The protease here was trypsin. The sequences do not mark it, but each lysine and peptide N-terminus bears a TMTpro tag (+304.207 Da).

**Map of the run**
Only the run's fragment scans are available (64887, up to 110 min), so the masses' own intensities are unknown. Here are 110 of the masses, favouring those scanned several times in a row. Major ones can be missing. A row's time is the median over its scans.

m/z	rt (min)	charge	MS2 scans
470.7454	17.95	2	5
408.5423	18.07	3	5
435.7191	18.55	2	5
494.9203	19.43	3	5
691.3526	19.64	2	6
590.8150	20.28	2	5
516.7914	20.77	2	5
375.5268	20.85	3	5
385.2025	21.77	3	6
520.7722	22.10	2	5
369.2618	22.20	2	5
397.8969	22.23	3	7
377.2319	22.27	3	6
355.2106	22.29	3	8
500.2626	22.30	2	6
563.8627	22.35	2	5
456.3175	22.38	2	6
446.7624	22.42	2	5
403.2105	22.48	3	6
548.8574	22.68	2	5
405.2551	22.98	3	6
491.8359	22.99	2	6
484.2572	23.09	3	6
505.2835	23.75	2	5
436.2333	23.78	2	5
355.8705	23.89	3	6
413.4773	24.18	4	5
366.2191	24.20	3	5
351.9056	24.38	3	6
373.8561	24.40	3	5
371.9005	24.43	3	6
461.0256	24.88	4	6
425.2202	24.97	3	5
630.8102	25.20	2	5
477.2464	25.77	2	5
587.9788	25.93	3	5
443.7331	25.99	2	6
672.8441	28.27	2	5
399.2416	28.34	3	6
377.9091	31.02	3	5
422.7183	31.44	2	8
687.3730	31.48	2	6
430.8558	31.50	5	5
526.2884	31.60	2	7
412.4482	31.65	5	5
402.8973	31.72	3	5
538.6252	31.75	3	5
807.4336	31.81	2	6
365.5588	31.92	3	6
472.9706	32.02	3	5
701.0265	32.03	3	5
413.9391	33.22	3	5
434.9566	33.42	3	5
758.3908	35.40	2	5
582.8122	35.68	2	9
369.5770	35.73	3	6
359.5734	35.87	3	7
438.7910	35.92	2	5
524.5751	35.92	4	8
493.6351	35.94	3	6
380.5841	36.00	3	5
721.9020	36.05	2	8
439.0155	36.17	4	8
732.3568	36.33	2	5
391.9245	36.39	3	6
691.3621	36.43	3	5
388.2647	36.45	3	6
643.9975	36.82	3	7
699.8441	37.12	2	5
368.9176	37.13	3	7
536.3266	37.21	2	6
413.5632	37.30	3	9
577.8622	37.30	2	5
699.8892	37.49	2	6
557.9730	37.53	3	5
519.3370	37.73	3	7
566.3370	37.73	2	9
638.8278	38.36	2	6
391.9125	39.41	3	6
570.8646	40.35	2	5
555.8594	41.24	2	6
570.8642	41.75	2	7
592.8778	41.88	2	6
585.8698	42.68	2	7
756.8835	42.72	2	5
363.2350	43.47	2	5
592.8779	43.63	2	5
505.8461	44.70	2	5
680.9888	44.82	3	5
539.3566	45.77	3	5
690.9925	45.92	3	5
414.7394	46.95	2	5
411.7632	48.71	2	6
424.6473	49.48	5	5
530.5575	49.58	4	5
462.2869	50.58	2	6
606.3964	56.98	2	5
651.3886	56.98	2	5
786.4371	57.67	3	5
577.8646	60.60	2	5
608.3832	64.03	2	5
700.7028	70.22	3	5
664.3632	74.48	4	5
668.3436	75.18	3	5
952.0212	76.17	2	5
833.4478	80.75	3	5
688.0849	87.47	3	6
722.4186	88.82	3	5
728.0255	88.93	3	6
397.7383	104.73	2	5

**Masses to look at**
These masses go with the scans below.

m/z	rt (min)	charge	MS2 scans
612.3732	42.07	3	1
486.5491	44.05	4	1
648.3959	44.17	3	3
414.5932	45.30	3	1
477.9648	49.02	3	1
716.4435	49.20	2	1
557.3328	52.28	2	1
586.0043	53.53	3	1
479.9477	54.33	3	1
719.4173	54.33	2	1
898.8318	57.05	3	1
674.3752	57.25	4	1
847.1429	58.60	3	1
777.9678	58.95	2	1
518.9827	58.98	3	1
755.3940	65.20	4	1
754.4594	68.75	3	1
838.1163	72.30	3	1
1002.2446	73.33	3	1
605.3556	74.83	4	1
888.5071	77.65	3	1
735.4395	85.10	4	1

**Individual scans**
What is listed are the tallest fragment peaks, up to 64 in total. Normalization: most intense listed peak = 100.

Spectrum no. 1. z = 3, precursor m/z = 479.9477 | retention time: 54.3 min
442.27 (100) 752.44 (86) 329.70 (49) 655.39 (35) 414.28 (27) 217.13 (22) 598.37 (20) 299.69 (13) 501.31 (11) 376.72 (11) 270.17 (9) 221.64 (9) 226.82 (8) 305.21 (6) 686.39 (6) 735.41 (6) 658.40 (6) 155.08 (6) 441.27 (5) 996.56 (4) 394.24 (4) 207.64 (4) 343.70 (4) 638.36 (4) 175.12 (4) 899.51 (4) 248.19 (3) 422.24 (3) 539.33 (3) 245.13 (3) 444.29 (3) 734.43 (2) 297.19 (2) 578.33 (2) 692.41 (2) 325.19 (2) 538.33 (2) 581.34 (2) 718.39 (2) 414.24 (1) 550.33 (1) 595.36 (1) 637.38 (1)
What it could be: {"HPFPGPGLGVR": "confident"}
Assignments: b1 = 442.27; y8 = 752.44; y7 = 655.39; a1 = 414.28; internal PF-CO = 217.13; y6 = 598.37; y6++ = 299.69; y5 = 501.31; y8++ = 376.72; b2++ = 270.17; b1++ = 221.64; cleaved tag = 305.21; b3 = 686.39; y8-NH3 = 735.41; a3 = 658.40; internal PG = 155.08; y10 = 996.56; b3++ = 343.70; y7-NH3 = 638.36; y1 = 175.12; y9 = 899.51; internal PGPGL = 422.24; b2 = 539.33; internal PF = 245.13; y4 = 444.29; internal GPGL = 325.19; y6-NH3 = 581.34

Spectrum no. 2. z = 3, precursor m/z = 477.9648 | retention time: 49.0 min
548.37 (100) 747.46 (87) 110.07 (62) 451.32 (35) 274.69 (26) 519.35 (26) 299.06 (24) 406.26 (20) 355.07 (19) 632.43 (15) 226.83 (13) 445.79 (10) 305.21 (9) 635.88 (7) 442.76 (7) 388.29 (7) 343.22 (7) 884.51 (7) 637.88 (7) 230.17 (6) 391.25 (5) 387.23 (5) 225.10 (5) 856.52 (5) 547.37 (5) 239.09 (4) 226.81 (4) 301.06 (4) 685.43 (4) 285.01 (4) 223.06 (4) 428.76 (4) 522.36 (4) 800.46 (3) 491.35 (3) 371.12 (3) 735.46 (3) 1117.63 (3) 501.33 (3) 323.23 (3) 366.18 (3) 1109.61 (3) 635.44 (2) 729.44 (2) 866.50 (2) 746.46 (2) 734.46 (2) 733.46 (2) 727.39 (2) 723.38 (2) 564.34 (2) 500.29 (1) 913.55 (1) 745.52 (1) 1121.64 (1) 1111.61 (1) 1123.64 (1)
What it could be: {"TILDHPK": "confident"}
Assignments: y2 = 548.37; b4 = 747.46; imm. H = 110.07; y1 = 451.32; y2++ = 274.69; b2 = 519.35; b1 = 406.26; b3 = 632.43; cleaved tag = 305.21; b5++ = 442.76; y3++ = 343.22; b5 = 884.51; a5 = 856.52; y3 = 685.43; y4 = 800.46; a2 = 491.35; b2-H2O = 501.33; internal LDH = 366.18; b4-H2O = 729.44; b5-H2O = 866.50; y5 = 913.55

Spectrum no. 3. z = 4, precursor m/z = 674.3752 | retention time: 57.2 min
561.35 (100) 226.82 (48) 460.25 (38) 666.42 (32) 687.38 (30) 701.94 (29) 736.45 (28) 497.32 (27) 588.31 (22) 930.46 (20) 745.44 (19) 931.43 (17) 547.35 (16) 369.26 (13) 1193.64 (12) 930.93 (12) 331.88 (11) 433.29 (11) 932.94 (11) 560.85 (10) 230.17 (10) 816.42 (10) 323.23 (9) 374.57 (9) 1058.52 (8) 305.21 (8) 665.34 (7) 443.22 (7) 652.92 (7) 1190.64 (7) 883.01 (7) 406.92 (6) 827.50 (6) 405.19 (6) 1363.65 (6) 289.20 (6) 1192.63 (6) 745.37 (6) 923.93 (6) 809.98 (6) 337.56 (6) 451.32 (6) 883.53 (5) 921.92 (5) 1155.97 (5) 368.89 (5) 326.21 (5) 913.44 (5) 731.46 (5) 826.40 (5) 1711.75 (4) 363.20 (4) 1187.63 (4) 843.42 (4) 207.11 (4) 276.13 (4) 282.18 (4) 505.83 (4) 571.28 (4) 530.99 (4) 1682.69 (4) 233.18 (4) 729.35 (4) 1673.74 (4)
What it could be: {"KQQQPLASFQNEVQPSTR": "confident"}
Assignments: b4++ = 561.35; y4 = 460.25; b6++ = 666.42; y6 = 687.38; b7++ = 701.94; b8-H2O++ = 736.45; b3++ = 497.32; y5 = 588.31; y8 = 930.46; b1++ = 369.26; b2++ = 433.29; y7 = 816.42; y9 = 1058.52; cleaved tag = 305.21; y4-NH3 = 443.22; b10++ = 883.01; y12 = 1363.65; b9-H2O++ = 809.98; y8-NH3 = 913.44; y3 = 363.20; internal FQ = 276.13; internal PLA = 282.18; y5-NH3 = 571.28

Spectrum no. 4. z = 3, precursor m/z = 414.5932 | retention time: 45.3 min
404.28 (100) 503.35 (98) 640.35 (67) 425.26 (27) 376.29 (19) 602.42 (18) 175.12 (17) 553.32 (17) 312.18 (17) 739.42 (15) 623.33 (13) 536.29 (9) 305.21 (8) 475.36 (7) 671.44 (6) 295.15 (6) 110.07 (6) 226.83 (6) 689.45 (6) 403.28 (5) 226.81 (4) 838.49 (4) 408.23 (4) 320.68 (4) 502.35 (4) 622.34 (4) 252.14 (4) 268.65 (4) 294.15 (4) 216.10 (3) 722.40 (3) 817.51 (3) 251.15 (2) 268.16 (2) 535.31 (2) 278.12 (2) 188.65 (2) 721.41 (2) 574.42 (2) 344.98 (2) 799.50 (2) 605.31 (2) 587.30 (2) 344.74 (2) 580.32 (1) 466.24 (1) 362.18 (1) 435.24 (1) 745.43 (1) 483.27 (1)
What it could be: {"VVVSQLHR": "confident"}
Assignments: b1 = 404.28; b2 = 503.35; y5 = 640.35; y3 = 425.26; a1 = 376.29; b3 = 602.42; y1 = 175.12; y4 = 553.32; y2 = 312.18; y6 = 739.42; y5-NH3 = 623.33; y4-NH3 = 536.29; cleaved tag = 305.21; a2 = 475.36; b4-H2O = 671.44; y2-NH3 = 295.15; imm. H = 110.07; b4 = 689.45; y7 = 838.49; y3-NH3 = 408.23; y5++ = 320.68; y5-H2O = 622.34; y4-NH3++ = 268.65; internal SQ = 216.10; y6-NH3 = 722.40; b5 = 817.51; internal LH = 251.15; y4-H2O = 535.31; y6-H2O = 721.41; a3 = 574.42; b5-H2O = 799.50; internal SQLH = 466.24

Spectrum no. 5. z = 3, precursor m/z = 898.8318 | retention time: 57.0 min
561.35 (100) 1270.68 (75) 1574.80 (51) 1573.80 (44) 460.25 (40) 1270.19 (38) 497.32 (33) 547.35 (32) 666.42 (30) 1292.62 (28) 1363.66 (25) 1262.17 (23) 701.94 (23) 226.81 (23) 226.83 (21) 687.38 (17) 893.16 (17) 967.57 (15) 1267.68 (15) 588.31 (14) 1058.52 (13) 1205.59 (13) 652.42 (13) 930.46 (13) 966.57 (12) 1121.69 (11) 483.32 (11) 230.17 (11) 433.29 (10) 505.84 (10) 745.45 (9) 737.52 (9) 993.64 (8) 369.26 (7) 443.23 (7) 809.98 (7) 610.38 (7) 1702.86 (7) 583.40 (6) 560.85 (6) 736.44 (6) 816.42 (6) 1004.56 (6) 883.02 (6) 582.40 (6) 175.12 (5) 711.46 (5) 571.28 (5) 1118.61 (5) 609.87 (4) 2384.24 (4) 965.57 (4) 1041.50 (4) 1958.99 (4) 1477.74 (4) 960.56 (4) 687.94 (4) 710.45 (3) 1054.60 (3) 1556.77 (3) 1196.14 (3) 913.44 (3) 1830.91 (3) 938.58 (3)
The same neutral mass as scan 3, at another charge and at about the same time. The peaks in common include that scan's b10++, y4, y5, y6, y7, y8, y9 and y12.
What it could be: {"KQQQPLASFQNEVQPSTR": "confident"}
Assignments: b4++ = 561.35; y14 isotope = 1574.80; y14 = 1573.80; y4 = 460.25; b3++ = 497.32; b6++ = 666.42; y11 = 1292.62; y12 = 1363.66; b7++ = 701.94; y6 = 687.38; prec-NH3+++ = 893.16; y5 = 588.31; y9 = 1058.52; y10 = 1205.59; y8 = 930.46; b4 = 1121.69; b2++ = 433.29; b8++ = 745.45; b1 = 737.52; b3 = 993.64; b1++ = 369.26; y4-NH3 = 443.23; b9-H2O++ = 809.98; b5++ isotope = 610.38; y7 = 816.42; b12++ = 1004.56; b10++ = 883.02; y1 = 175.12; y5-NH3 = 571.28; b5++ = 609.87; y9-NH3 = 1041.50; y14-NH3 = 1556.77; y8-NH3 = 913.44

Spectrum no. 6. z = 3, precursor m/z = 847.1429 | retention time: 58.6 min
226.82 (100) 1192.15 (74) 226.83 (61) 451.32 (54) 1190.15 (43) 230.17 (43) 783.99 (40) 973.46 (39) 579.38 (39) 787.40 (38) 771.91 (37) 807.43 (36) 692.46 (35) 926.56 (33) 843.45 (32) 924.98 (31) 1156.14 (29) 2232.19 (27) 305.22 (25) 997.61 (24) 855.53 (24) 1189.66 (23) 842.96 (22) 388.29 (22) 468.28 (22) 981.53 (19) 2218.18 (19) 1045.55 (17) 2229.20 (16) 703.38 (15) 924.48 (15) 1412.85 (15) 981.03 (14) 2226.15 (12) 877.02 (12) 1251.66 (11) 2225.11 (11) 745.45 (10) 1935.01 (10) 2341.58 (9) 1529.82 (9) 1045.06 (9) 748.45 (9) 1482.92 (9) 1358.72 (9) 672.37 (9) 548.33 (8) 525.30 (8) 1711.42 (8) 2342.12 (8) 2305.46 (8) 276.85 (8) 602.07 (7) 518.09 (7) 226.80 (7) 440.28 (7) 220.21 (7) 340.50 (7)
What it could be: {"YGFDADKHAAYIQK": "confident"}
Assignments: y1 = 451.32; y8++ = 783.99; b6 = 973.46; y2 = 579.38; b4 = 787.40; b8++ = 771.91; b9++ = 807.43; y3 = 692.46; y5 = 926.56; b10++ isotope = 843.45; b11++ isotope = 924.98; cleaved tag = 305.22; y6 = 997.61; y4 = 855.53; b10++ = 842.96; b1 = 468.28; b12++ isotope = 981.53; b13++ isotope = 1045.55; b7++ = 703.38; b11++ = 924.48; b12++ = 981.03; y10++ = 877.02; b13++ = 1045.06; b3 = 672.37; internal DK = 548.33; b2 = 525.30; a1 = 440.28

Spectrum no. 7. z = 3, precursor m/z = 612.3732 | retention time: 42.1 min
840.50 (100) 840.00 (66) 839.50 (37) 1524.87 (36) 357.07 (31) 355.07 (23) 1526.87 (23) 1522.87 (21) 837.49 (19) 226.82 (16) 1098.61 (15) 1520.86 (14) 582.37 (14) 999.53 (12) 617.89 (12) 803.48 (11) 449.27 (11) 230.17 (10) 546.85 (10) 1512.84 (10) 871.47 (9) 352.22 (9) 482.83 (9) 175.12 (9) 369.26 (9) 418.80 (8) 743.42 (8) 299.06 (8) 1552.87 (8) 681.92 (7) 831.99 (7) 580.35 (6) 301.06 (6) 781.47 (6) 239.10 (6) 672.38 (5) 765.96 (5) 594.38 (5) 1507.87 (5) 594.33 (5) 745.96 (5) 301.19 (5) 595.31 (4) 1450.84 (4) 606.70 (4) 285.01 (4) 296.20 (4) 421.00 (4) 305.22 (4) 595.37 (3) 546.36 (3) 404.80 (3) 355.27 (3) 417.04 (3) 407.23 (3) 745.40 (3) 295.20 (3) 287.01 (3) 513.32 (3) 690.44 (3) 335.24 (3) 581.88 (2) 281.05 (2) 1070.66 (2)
What it could be: {"KVQQAAQQAVR": "confident"}
Assignments: y10 = 1098.61; b5++ = 582.37; y9 = 999.53; b6++ = 617.89; b4++ = 546.85; y8 = 871.47; b3++ = 482.83; y1 = 175.12; b1++ = 369.26; b2++ = 418.80; y7 = 743.42; b7++ = 681.92; b9++ = 781.47; y6 = 672.38; b8++ = 745.96; prec-NH3+++ = 606.70; cleaved tag = 305.22

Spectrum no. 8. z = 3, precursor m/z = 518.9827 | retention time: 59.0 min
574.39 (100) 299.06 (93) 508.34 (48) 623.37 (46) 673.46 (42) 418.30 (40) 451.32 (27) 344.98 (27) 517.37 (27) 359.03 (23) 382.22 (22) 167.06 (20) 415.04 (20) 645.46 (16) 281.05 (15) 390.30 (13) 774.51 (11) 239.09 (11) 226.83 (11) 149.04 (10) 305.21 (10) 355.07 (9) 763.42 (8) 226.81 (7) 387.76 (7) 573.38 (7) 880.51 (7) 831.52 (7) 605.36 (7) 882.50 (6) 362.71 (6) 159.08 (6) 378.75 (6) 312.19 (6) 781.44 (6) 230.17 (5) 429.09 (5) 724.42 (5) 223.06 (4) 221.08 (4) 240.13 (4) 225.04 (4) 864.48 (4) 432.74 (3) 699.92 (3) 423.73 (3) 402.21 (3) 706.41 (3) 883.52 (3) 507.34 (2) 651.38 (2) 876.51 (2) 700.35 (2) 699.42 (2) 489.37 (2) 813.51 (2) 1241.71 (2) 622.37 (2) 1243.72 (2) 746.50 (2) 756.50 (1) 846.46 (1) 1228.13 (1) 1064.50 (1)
What it could be: {"LVGVTGTN[Deamidated]GK": "confident"}
Assignments: b3 = 574.39; y2 = 508.34; y3 = 623.37; b4 = 673.46; b1 = 418.30; y1 = 451.32; b2 = 517.37; y5-H2O++ = 382.22; a4 = 645.46; a1 = 390.30; b5 = 774.51; cleaved tag = 305.21; y5-H2O = 763.42; b6 = 831.52; y3-H2O = 605.36; y4++ = 362.71; internal TG = 159.08; y3++ = 312.19; y5 = 781.44; y4 = 724.42; y6-H2O = 864.48; y6-H2O++ = 432.74; y4-H2O = 706.41; a2 = 489.37; b6-H2O = 813.51; b5-H2O = 756.50

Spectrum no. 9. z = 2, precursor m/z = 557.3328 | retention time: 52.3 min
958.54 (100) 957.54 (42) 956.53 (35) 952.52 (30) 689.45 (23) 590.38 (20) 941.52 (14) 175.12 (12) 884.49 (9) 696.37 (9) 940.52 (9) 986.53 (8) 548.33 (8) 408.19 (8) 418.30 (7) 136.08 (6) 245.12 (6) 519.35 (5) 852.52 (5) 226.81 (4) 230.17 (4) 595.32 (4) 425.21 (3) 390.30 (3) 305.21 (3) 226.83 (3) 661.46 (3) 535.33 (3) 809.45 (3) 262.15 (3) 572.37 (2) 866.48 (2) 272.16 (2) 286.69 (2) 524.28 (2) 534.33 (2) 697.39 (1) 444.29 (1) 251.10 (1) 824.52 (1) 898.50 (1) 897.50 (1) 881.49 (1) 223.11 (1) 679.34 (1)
What it could be: {"LTAVYSR": "confident"}
Assignments: b4 = 689.45; b3 = 590.38; y1 = 175.12; y6 = 696.37; prec-H2O++ = 548.33; y3-NH3 = 408.19; b1 = 418.30; imm. Y = 136.08; y2-NH3 = 245.12; b2 = 519.35; b5 = 852.52; y5 = 595.32; y3 = 425.21; a1 = 390.30; cleaved tag = 305.21; a4 = 661.46; y2 = 262.15; b3-H2O = 572.37; internal TAV = 272.16; y4 = 524.28; a5 = 824.52; y6-NH3 = 679.34

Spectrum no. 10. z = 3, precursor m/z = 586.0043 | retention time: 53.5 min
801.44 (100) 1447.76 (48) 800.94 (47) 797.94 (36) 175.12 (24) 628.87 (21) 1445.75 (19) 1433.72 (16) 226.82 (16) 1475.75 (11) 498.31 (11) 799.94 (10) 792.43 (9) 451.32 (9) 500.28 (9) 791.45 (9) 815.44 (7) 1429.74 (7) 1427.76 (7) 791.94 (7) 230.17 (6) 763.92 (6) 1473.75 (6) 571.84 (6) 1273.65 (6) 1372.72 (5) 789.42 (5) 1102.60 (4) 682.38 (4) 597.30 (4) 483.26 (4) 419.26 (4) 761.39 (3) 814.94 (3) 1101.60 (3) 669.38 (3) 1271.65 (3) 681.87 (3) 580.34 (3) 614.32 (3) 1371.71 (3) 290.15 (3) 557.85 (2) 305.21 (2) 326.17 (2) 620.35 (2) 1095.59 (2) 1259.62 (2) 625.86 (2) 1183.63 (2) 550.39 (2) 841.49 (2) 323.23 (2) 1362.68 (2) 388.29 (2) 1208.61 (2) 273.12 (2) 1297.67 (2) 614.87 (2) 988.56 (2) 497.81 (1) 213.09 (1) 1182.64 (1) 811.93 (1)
What it could be: {"NSGKFNPLDR": "confident"}
Assignments: y1 = 175.12; b6++ = 628.87; b4++ = 498.31; y4 = 500.28; b9++ = 791.45; b5++ = 571.84; y5-NH3 = 597.30; y4-NH3 = 483.26; b1 = 419.26; y6 = 761.39; y9++ = 669.38; y5 = 614.32; y2 = 290.15; cleaved tag = 305.21; internal PLD = 326.17; b6-NH3++ = 620.35; y8++ = 625.86; y2-NH3 = 273.12

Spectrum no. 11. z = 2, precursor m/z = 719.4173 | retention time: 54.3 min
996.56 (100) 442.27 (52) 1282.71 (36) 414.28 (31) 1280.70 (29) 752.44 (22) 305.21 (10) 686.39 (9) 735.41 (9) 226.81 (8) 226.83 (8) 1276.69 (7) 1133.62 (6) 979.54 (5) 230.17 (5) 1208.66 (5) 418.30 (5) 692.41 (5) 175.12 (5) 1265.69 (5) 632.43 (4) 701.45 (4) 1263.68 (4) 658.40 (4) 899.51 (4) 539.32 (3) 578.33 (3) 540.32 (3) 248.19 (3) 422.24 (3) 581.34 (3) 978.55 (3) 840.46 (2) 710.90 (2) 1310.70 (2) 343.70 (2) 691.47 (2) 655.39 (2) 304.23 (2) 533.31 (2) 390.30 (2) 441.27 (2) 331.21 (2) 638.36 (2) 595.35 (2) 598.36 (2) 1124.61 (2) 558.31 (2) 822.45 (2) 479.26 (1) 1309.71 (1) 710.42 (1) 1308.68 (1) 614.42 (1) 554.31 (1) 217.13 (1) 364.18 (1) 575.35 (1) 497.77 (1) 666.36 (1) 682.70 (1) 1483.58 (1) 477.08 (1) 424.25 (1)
The same neutral mass as scan 1, in a different charge state and at about the same time. Recurring here: scan 1's b2, b3, y1, y6, y7, y8, y9 and y10.
What it could be: {"HPFPGPGLGVR": "confident"}
Assignments: y10 = 996.56; b1 = 442.27; a1 = 414.28; y8 = 752.44; cleaved tag = 305.21; b3 = 686.39; y8-NH3 = 735.41; y10-NH3 = 979.54; y1 = 175.12; a3 = 658.40; y9 = 899.51; b2 = 539.32; internal PGPGL = 422.24; y6-NH3 = 581.34; b5 = 840.46; prec-NH3++ = 710.90; y7 = 655.39; y3 = 331.21; y7-NH3 = 638.36; y6 = 598.36; b5-H2O = 822.45; internal PGPGLG = 479.26; prec-H2O++ = 710.42; b8++ = 554.31; b7++ = 497.77; internal PGLGV = 424.25

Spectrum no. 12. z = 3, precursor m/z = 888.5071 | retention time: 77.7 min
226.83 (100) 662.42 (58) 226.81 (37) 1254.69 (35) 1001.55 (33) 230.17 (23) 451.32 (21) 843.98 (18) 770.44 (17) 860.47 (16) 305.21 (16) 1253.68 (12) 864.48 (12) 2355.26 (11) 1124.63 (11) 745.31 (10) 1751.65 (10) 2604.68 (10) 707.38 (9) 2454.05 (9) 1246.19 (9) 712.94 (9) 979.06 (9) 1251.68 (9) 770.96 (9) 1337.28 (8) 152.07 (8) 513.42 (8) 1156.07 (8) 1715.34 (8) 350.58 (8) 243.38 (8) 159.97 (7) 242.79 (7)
What it could be: {"SLSDITKADFLSDPNK": "probable"}
Assignments: y3 = 662.42; b13++ = 1001.55; y1 = 451.32; b10++ = 843.98; b9++ = 770.44; cleaved tag = 305.21; y5 = 864.48; y7 = 1124.63; b4 = 707.38; b8++ = 712.94; y12++ = 979.06

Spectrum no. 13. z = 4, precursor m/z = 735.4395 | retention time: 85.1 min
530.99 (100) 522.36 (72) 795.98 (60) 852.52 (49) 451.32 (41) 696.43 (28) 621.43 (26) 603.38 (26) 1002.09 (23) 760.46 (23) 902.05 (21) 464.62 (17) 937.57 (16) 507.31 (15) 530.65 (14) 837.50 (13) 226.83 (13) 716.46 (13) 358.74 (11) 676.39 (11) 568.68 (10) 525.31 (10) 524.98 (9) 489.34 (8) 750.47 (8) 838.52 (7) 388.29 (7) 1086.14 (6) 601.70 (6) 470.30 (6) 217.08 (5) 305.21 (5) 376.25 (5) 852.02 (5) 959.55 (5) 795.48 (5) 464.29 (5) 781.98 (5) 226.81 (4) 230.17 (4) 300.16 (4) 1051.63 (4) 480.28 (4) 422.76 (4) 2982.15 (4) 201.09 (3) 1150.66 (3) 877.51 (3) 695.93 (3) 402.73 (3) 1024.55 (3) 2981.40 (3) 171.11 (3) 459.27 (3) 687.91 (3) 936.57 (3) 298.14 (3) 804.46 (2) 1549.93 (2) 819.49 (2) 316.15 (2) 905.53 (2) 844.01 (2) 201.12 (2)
What it could be: {"ALNLQDKQAIVAEVSEVAK": "confident"}
Assignments: y2 = 522.36; b9++ = 795.98; b10++ = 852.52; y1 = 451.32; b7++ = 696.43; y3 = 621.43; b3 = 603.38; b13++ = 1002.09; b8++ = 760.46; b11++ = 902.05; b12++ = 937.57; y5 = 837.50; b4 = 716.46; internal QDK = 676.39; b2 = 489.34; y4 = 750.47; b15-H2O++ = 1086.14; internal SE = 217.08; cleaved tag = 305.21; b1 = 376.25; b6 = 959.55; internal VAE = 300.16; b14++ = 1051.63; internal AE = 201.09; b16-H2O++ = 1150.66; internal VA = 171.11; b7-NH3++ = 687.91; y6 = 936.57; internal EVS-H2O = 298.14; internal QDKQ = 804.46; y5-H2O = 819.49; internal EVS = 316.15; b10-NH3++ = 844.01

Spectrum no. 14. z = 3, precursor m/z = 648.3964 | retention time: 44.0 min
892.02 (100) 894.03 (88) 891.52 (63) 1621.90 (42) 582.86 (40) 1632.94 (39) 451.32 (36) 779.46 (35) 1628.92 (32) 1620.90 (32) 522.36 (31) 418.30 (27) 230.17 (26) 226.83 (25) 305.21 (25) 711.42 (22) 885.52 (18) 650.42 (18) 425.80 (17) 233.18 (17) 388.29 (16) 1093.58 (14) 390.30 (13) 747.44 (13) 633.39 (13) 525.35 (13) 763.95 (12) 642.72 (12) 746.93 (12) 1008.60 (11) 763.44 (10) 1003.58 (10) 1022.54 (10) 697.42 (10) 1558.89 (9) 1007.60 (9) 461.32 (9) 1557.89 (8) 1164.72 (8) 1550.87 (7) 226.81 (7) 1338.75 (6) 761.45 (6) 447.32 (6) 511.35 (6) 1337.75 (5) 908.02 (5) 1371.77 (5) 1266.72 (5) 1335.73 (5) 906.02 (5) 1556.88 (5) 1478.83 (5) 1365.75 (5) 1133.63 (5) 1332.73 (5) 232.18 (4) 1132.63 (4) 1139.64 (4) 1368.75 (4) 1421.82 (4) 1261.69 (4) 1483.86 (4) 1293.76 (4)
What it could be: {"LKAQDEQAK": "confident"}
Assignments: b5++ = 582.86; y1 = 451.32; y4 = 779.46; y2 = 522.36; b1 = 418.30; cleaved tag = 305.21; b7++ = 711.42; y3 = 650.42; b2++ = 425.80; y7 = 1093.58; a1 = 390.30; internal KAQD = 747.44; y3-NH3 = 633.39; b4++ = 525.35; y8++ isotope = 763.95; prec-NH3+++ = 642.72; b8++ = 746.93; y8++ = 763.44; y6 = 1022.54; b3++ = 461.32; b5 = 1164.72; y4-H2O = 761.45; b7 = 1421.82; b6 = 1293.76

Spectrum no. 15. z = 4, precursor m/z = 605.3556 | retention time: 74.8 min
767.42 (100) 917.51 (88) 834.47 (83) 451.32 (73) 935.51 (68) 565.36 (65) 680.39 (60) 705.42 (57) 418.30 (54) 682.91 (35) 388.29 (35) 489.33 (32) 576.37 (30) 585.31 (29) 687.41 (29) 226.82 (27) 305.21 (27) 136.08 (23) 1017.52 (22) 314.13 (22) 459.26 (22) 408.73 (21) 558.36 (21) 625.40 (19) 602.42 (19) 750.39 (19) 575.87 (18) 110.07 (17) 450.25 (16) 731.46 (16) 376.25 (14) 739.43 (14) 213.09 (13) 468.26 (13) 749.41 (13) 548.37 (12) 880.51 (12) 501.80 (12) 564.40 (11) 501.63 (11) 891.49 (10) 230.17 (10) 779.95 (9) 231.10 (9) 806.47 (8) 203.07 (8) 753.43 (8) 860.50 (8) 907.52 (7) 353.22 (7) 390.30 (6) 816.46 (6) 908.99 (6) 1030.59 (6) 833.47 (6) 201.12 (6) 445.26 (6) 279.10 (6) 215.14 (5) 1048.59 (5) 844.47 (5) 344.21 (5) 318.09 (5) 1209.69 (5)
What it could be: {"ALLEEGHDVYALVRPK": "confident"}
Assignments: y1 = 451.32; y9++ = 682.91; b2 = 489.33; b8++ = 585.31; cleaved tag = 305.21; imm. Y = 136.08; y8++ = 625.40; b3 = 602.42; y7++ = 575.87; imm. H = 110.07; b4 = 731.46; b1 = 376.25; y2 = 548.37; y11++ = 779.95; b5 = 860.50; y13++ = 908.99; y12++ = 844.47; prec++ = 1209.69

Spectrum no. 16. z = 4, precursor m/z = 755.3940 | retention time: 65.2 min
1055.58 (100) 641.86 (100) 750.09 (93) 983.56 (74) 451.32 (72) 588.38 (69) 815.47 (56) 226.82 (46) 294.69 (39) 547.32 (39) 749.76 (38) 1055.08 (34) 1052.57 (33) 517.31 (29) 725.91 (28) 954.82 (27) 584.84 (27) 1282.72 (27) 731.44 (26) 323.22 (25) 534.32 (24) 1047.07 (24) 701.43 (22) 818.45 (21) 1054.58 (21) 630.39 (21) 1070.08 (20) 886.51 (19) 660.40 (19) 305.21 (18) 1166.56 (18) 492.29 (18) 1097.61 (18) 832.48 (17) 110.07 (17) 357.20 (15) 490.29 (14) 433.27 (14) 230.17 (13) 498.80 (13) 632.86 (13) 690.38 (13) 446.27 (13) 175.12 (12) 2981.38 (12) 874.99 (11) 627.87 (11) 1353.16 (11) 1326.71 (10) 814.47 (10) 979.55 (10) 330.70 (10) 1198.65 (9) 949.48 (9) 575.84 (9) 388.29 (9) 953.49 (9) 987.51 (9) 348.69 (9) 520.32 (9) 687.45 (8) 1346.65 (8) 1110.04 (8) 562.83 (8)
What it could be: unassigned

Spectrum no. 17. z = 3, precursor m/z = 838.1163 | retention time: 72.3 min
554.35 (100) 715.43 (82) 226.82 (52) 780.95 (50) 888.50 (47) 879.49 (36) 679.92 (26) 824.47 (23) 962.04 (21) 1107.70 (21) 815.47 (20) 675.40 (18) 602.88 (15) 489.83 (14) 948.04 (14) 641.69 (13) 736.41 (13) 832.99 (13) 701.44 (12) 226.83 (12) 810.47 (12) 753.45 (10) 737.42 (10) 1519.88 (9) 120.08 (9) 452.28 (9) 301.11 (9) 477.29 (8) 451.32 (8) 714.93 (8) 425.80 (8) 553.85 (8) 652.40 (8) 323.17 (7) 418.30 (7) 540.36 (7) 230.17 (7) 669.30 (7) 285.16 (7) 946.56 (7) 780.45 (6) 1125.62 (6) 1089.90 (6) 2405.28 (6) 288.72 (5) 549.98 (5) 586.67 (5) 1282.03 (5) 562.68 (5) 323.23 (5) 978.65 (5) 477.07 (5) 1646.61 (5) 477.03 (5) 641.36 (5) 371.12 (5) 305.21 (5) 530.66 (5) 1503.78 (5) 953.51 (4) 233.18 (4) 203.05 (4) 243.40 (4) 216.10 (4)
What it could be: {"LKQEPPGAMSQFINGESA": "confident"}
Assignments: b4++ = 554.35; b8++ = 715.43; b9++ = 780.95; b11++ = 888.50; b11-H2O++ = 879.49; b7++ = 679.92; b10++ = 824.47; b12++ = 962.04; b4 = 1107.70; b10-H2O++ = 815.47; b5++ = 602.88; b3++ = 489.83; imm. F = 120.08; internal NGE = 301.11; b2++ = 425.80; internal PPGA = 323.17; b1 = 418.30; internal ING = 285.16; b17-H2O = 2405.28; b3 = 978.65; cleaved tag = 305.21; b12-NH3++ = 953.51; internal SQ = 216.10

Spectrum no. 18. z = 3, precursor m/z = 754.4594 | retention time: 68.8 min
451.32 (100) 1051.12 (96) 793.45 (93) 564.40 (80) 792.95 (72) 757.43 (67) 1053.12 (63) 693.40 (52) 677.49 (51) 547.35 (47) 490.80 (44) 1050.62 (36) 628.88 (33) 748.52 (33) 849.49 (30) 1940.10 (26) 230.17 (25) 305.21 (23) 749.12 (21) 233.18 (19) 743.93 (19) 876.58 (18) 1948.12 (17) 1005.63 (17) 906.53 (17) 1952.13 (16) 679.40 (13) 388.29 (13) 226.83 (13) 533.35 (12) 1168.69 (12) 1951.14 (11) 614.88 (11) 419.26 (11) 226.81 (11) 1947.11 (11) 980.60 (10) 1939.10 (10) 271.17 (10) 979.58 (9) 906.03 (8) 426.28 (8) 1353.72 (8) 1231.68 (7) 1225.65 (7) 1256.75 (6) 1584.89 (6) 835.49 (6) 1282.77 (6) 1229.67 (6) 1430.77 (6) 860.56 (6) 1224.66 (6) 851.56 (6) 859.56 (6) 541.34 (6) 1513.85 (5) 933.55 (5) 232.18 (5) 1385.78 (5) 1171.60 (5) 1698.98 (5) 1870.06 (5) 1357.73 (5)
What it could be: {"NKELYEQALLK": "confident"}
Assignments: y1 = 451.32; b8++ isotope = 793.45; y2 = 564.40; b8++ = 792.95; b7++ = 757.43; b6++ = 693.40; y3 = 677.49; b4++ = 547.35; b3++ = 490.80; b5++ = 628.88; y4 = 748.52; b9++ = 849.49; cleaved tag = 305.21; y5 = 876.58; y6 = 1005.63; b10++ isotope = 906.53; y7 = 1168.69; b1 = 419.26; b3 = 980.60; b10++ = 906.03; b2++ = 426.28; b5 = 1256.75; b8 = 1584.89; y5-NH3 isotope = 860.56; b2 = 851.56; y5-NH3 = 859.56; b7 = 1513.85; b6 = 1385.78

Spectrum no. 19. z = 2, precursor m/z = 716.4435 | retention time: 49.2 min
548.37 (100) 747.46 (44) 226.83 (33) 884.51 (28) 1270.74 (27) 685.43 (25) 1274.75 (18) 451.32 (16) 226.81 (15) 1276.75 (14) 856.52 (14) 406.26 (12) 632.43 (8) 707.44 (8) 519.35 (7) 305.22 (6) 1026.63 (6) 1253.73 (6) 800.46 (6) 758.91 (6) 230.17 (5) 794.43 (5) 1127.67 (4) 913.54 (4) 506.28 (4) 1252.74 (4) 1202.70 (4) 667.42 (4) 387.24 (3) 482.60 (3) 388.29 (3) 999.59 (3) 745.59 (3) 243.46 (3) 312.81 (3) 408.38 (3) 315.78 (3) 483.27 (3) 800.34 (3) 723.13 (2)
The same neutral mass as scan 2, in a different charge state and at about the same time. The peaks in common include that scan's b3, b4, b5, y1, y2, y3, y4 and y5.
What it could be: {"TILDHPK": "confident"}
Assignments: y2 = 548.37; b4 = 747.46; b5 = 884.51; y3 = 685.43; y1 = 451.32; a5 = 856.52; b1 = 406.26; b3 = 632.43; prec-H2O++ = 707.44; b2 = 519.35; cleaved tag = 305.22; y6 = 1026.63; y4 = 800.46; y5 = 913.54; y3-H2O = 667.42

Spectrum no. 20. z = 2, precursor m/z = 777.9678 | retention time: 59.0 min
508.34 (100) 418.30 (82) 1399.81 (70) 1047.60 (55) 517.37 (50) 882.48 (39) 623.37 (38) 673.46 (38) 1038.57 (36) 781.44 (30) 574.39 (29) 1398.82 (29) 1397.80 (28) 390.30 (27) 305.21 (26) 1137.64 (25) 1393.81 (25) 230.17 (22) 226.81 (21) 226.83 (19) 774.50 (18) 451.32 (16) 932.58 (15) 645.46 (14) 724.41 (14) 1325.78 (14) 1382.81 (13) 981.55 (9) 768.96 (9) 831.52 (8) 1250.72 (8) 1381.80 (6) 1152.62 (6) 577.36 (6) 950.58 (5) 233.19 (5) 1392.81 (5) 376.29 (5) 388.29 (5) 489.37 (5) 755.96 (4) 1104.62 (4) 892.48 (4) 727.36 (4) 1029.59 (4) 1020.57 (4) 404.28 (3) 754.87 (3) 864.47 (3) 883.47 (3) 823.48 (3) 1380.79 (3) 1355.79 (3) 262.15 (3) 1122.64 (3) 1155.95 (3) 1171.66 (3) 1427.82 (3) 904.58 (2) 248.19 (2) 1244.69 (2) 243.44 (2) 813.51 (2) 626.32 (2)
The same neutral mass as scan 8, in a different charge state and at about the same time. Shared peaks include that scan's b4, b5, b6, y1, y2, y3, y4 and y5.
What it could be: {"LVGVTGTN[Deamidated]GK": "confident"}
Assignments: y2 = 508.34; b1 = 418.30; b8 = 1047.60; b2 = 517.37; y6 = 882.48; y3 = 623.37; b4 = 673.46; y8 = 1038.57; y5 = 781.44; b3 = 574.39; a1 = 390.30; cleaved tag = 305.21; y9 = 1137.64; b5 = 774.50; y1 = 451.32; b7 = 932.58; a4 = 645.46; y4 = 724.41; y7 = 981.55; prec-H2O++ = 768.96; b6 = 831.52; a2 = 489.37; b9 = 1104.62; b8-H2O = 1029.59; y8-H2O = 1020.57; y6-H2O = 864.47; a7 = 904.58; b6-H2O = 813.51

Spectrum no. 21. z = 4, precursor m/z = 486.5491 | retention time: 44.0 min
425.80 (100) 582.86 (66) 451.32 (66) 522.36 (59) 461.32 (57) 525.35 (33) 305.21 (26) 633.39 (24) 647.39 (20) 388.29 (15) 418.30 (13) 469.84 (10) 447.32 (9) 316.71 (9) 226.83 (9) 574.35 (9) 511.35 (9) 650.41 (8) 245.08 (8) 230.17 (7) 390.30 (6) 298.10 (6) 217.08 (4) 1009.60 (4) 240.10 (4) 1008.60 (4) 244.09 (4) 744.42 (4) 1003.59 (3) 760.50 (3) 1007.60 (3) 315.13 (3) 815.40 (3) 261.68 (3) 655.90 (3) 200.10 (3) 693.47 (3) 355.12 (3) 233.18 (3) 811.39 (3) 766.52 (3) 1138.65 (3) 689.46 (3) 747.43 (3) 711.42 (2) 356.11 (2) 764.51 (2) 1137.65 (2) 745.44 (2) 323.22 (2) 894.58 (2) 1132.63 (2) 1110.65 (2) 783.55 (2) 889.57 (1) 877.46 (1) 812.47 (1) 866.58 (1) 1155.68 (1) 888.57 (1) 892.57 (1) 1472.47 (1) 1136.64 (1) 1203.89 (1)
The same neutral mass as scan 14, at another charge and at about the same time. Recurring here: that scan's b2++, b3++, b4++, b5++, b7++, y1, y2 and y3.
What it could be: {"LKAQDEQAK": "confident"}
Assignments: b2++ = 425.80; b5++ = 582.86; y1 = 451.32; y2 = 522.36; b3++ = 461.32; b4++ = 525.35; cleaved tag = 305.21; y3-NH3 = 633.39; b6++ = 647.39; b1 = 418.30; b5-NH3++ = 574.35; y3 = 650.41; internal DE = 245.08; a1 = 390.30; internal DE-CO = 217.08; internal QD = 244.09; internal AQD = 315.13; y2++ = 261.68; internal AQ = 200.10; internal KAQD = 747.43; b7++ = 711.42; y5-NH3 = 877.46

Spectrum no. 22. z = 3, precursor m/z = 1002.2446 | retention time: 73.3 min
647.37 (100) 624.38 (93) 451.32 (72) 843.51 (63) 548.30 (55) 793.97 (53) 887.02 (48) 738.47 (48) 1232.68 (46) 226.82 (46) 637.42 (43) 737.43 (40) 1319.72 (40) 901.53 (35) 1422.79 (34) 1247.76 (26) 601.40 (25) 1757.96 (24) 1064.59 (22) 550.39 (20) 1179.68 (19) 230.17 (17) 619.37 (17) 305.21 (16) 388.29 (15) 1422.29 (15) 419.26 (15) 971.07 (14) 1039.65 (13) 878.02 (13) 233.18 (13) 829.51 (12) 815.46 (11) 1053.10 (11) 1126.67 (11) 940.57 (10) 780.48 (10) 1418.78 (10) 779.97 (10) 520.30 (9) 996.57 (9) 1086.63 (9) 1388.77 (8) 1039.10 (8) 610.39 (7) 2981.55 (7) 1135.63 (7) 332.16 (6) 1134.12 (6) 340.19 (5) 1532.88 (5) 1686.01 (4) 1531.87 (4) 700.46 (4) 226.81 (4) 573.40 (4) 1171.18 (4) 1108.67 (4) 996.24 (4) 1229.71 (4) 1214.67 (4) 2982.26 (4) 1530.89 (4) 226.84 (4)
What it could be: {"NEVPAKPELVSPAYYTSVK": "confident"}
Assignments: b3 = 647.37; b6++ = 624.38; y1 = 451.32; b10++ = 843.51; b2 = 548.30; b9++ = 793.97; b11++ = 887.02; y4 = 738.47; y8 = 1232.68; y3 = 637.42; b8++ = 737.43; y9 = 1319.72; y5 = 901.53; b6 = 1247.76; internal PAK = 601.40; y13 = 1757.96; y6 = 1064.59; y2 = 550.39; y16++ = 1179.68; a3 = 619.37; cleaved tag = 305.21; b1 = 419.26; b13++ = 971.07; b11-H2O++ = 878.02; b5 = 815.46; internal PAKPEL = 940.57; y10 = 1418.78; a2 = 520.30; prec-NH3+++ = 996.57; y14-H2O++ = 1086.63; y7 = 1135.63; internal PAY = 332.16; b15++ = 1134.12; internal PEL = 340.19; y11 isotope = 1532.88; b10 = 1686.01; y11 = 1531.87; internal VPAK = 700.46; y16-NH3++ = 1171.18; prec-H2O+++ = 996.24; y8-H2O = 1214.67

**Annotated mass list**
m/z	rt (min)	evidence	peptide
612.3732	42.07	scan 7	KVQQAAQQAVR
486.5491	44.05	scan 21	LKAQDEQAK
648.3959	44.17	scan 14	LKAQDEQAK
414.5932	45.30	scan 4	VVVSQLHR
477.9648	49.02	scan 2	TILDHPK
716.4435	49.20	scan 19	TILDHPK
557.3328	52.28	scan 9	LTAVYSR
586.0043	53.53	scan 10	NSGKFNPLDR
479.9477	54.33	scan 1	HPFPGPGLGVR
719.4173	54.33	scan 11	HPFPGPGLGVR
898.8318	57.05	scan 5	KQQQPLASFQNEVQPSTR
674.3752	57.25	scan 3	KQQQPLASFQNEVQPSTR
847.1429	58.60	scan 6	YGFDADKHAAYIQK
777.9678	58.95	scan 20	LVGVTGTN[Deamidated]GK
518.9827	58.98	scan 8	LVGVTGTN[Deamidated]GK
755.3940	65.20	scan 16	not assigned
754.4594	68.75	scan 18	NKELYEQALLK
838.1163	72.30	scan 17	LKQEPPGAMSQFINGESA
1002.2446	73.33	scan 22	NEVPAKPELVSPAYYTSVK
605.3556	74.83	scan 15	ALLEEGHDVYALVRPK
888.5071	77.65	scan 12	SLSDITKADFLSDPNK
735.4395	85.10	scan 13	ALNLQDKQAIVAEVSEVAK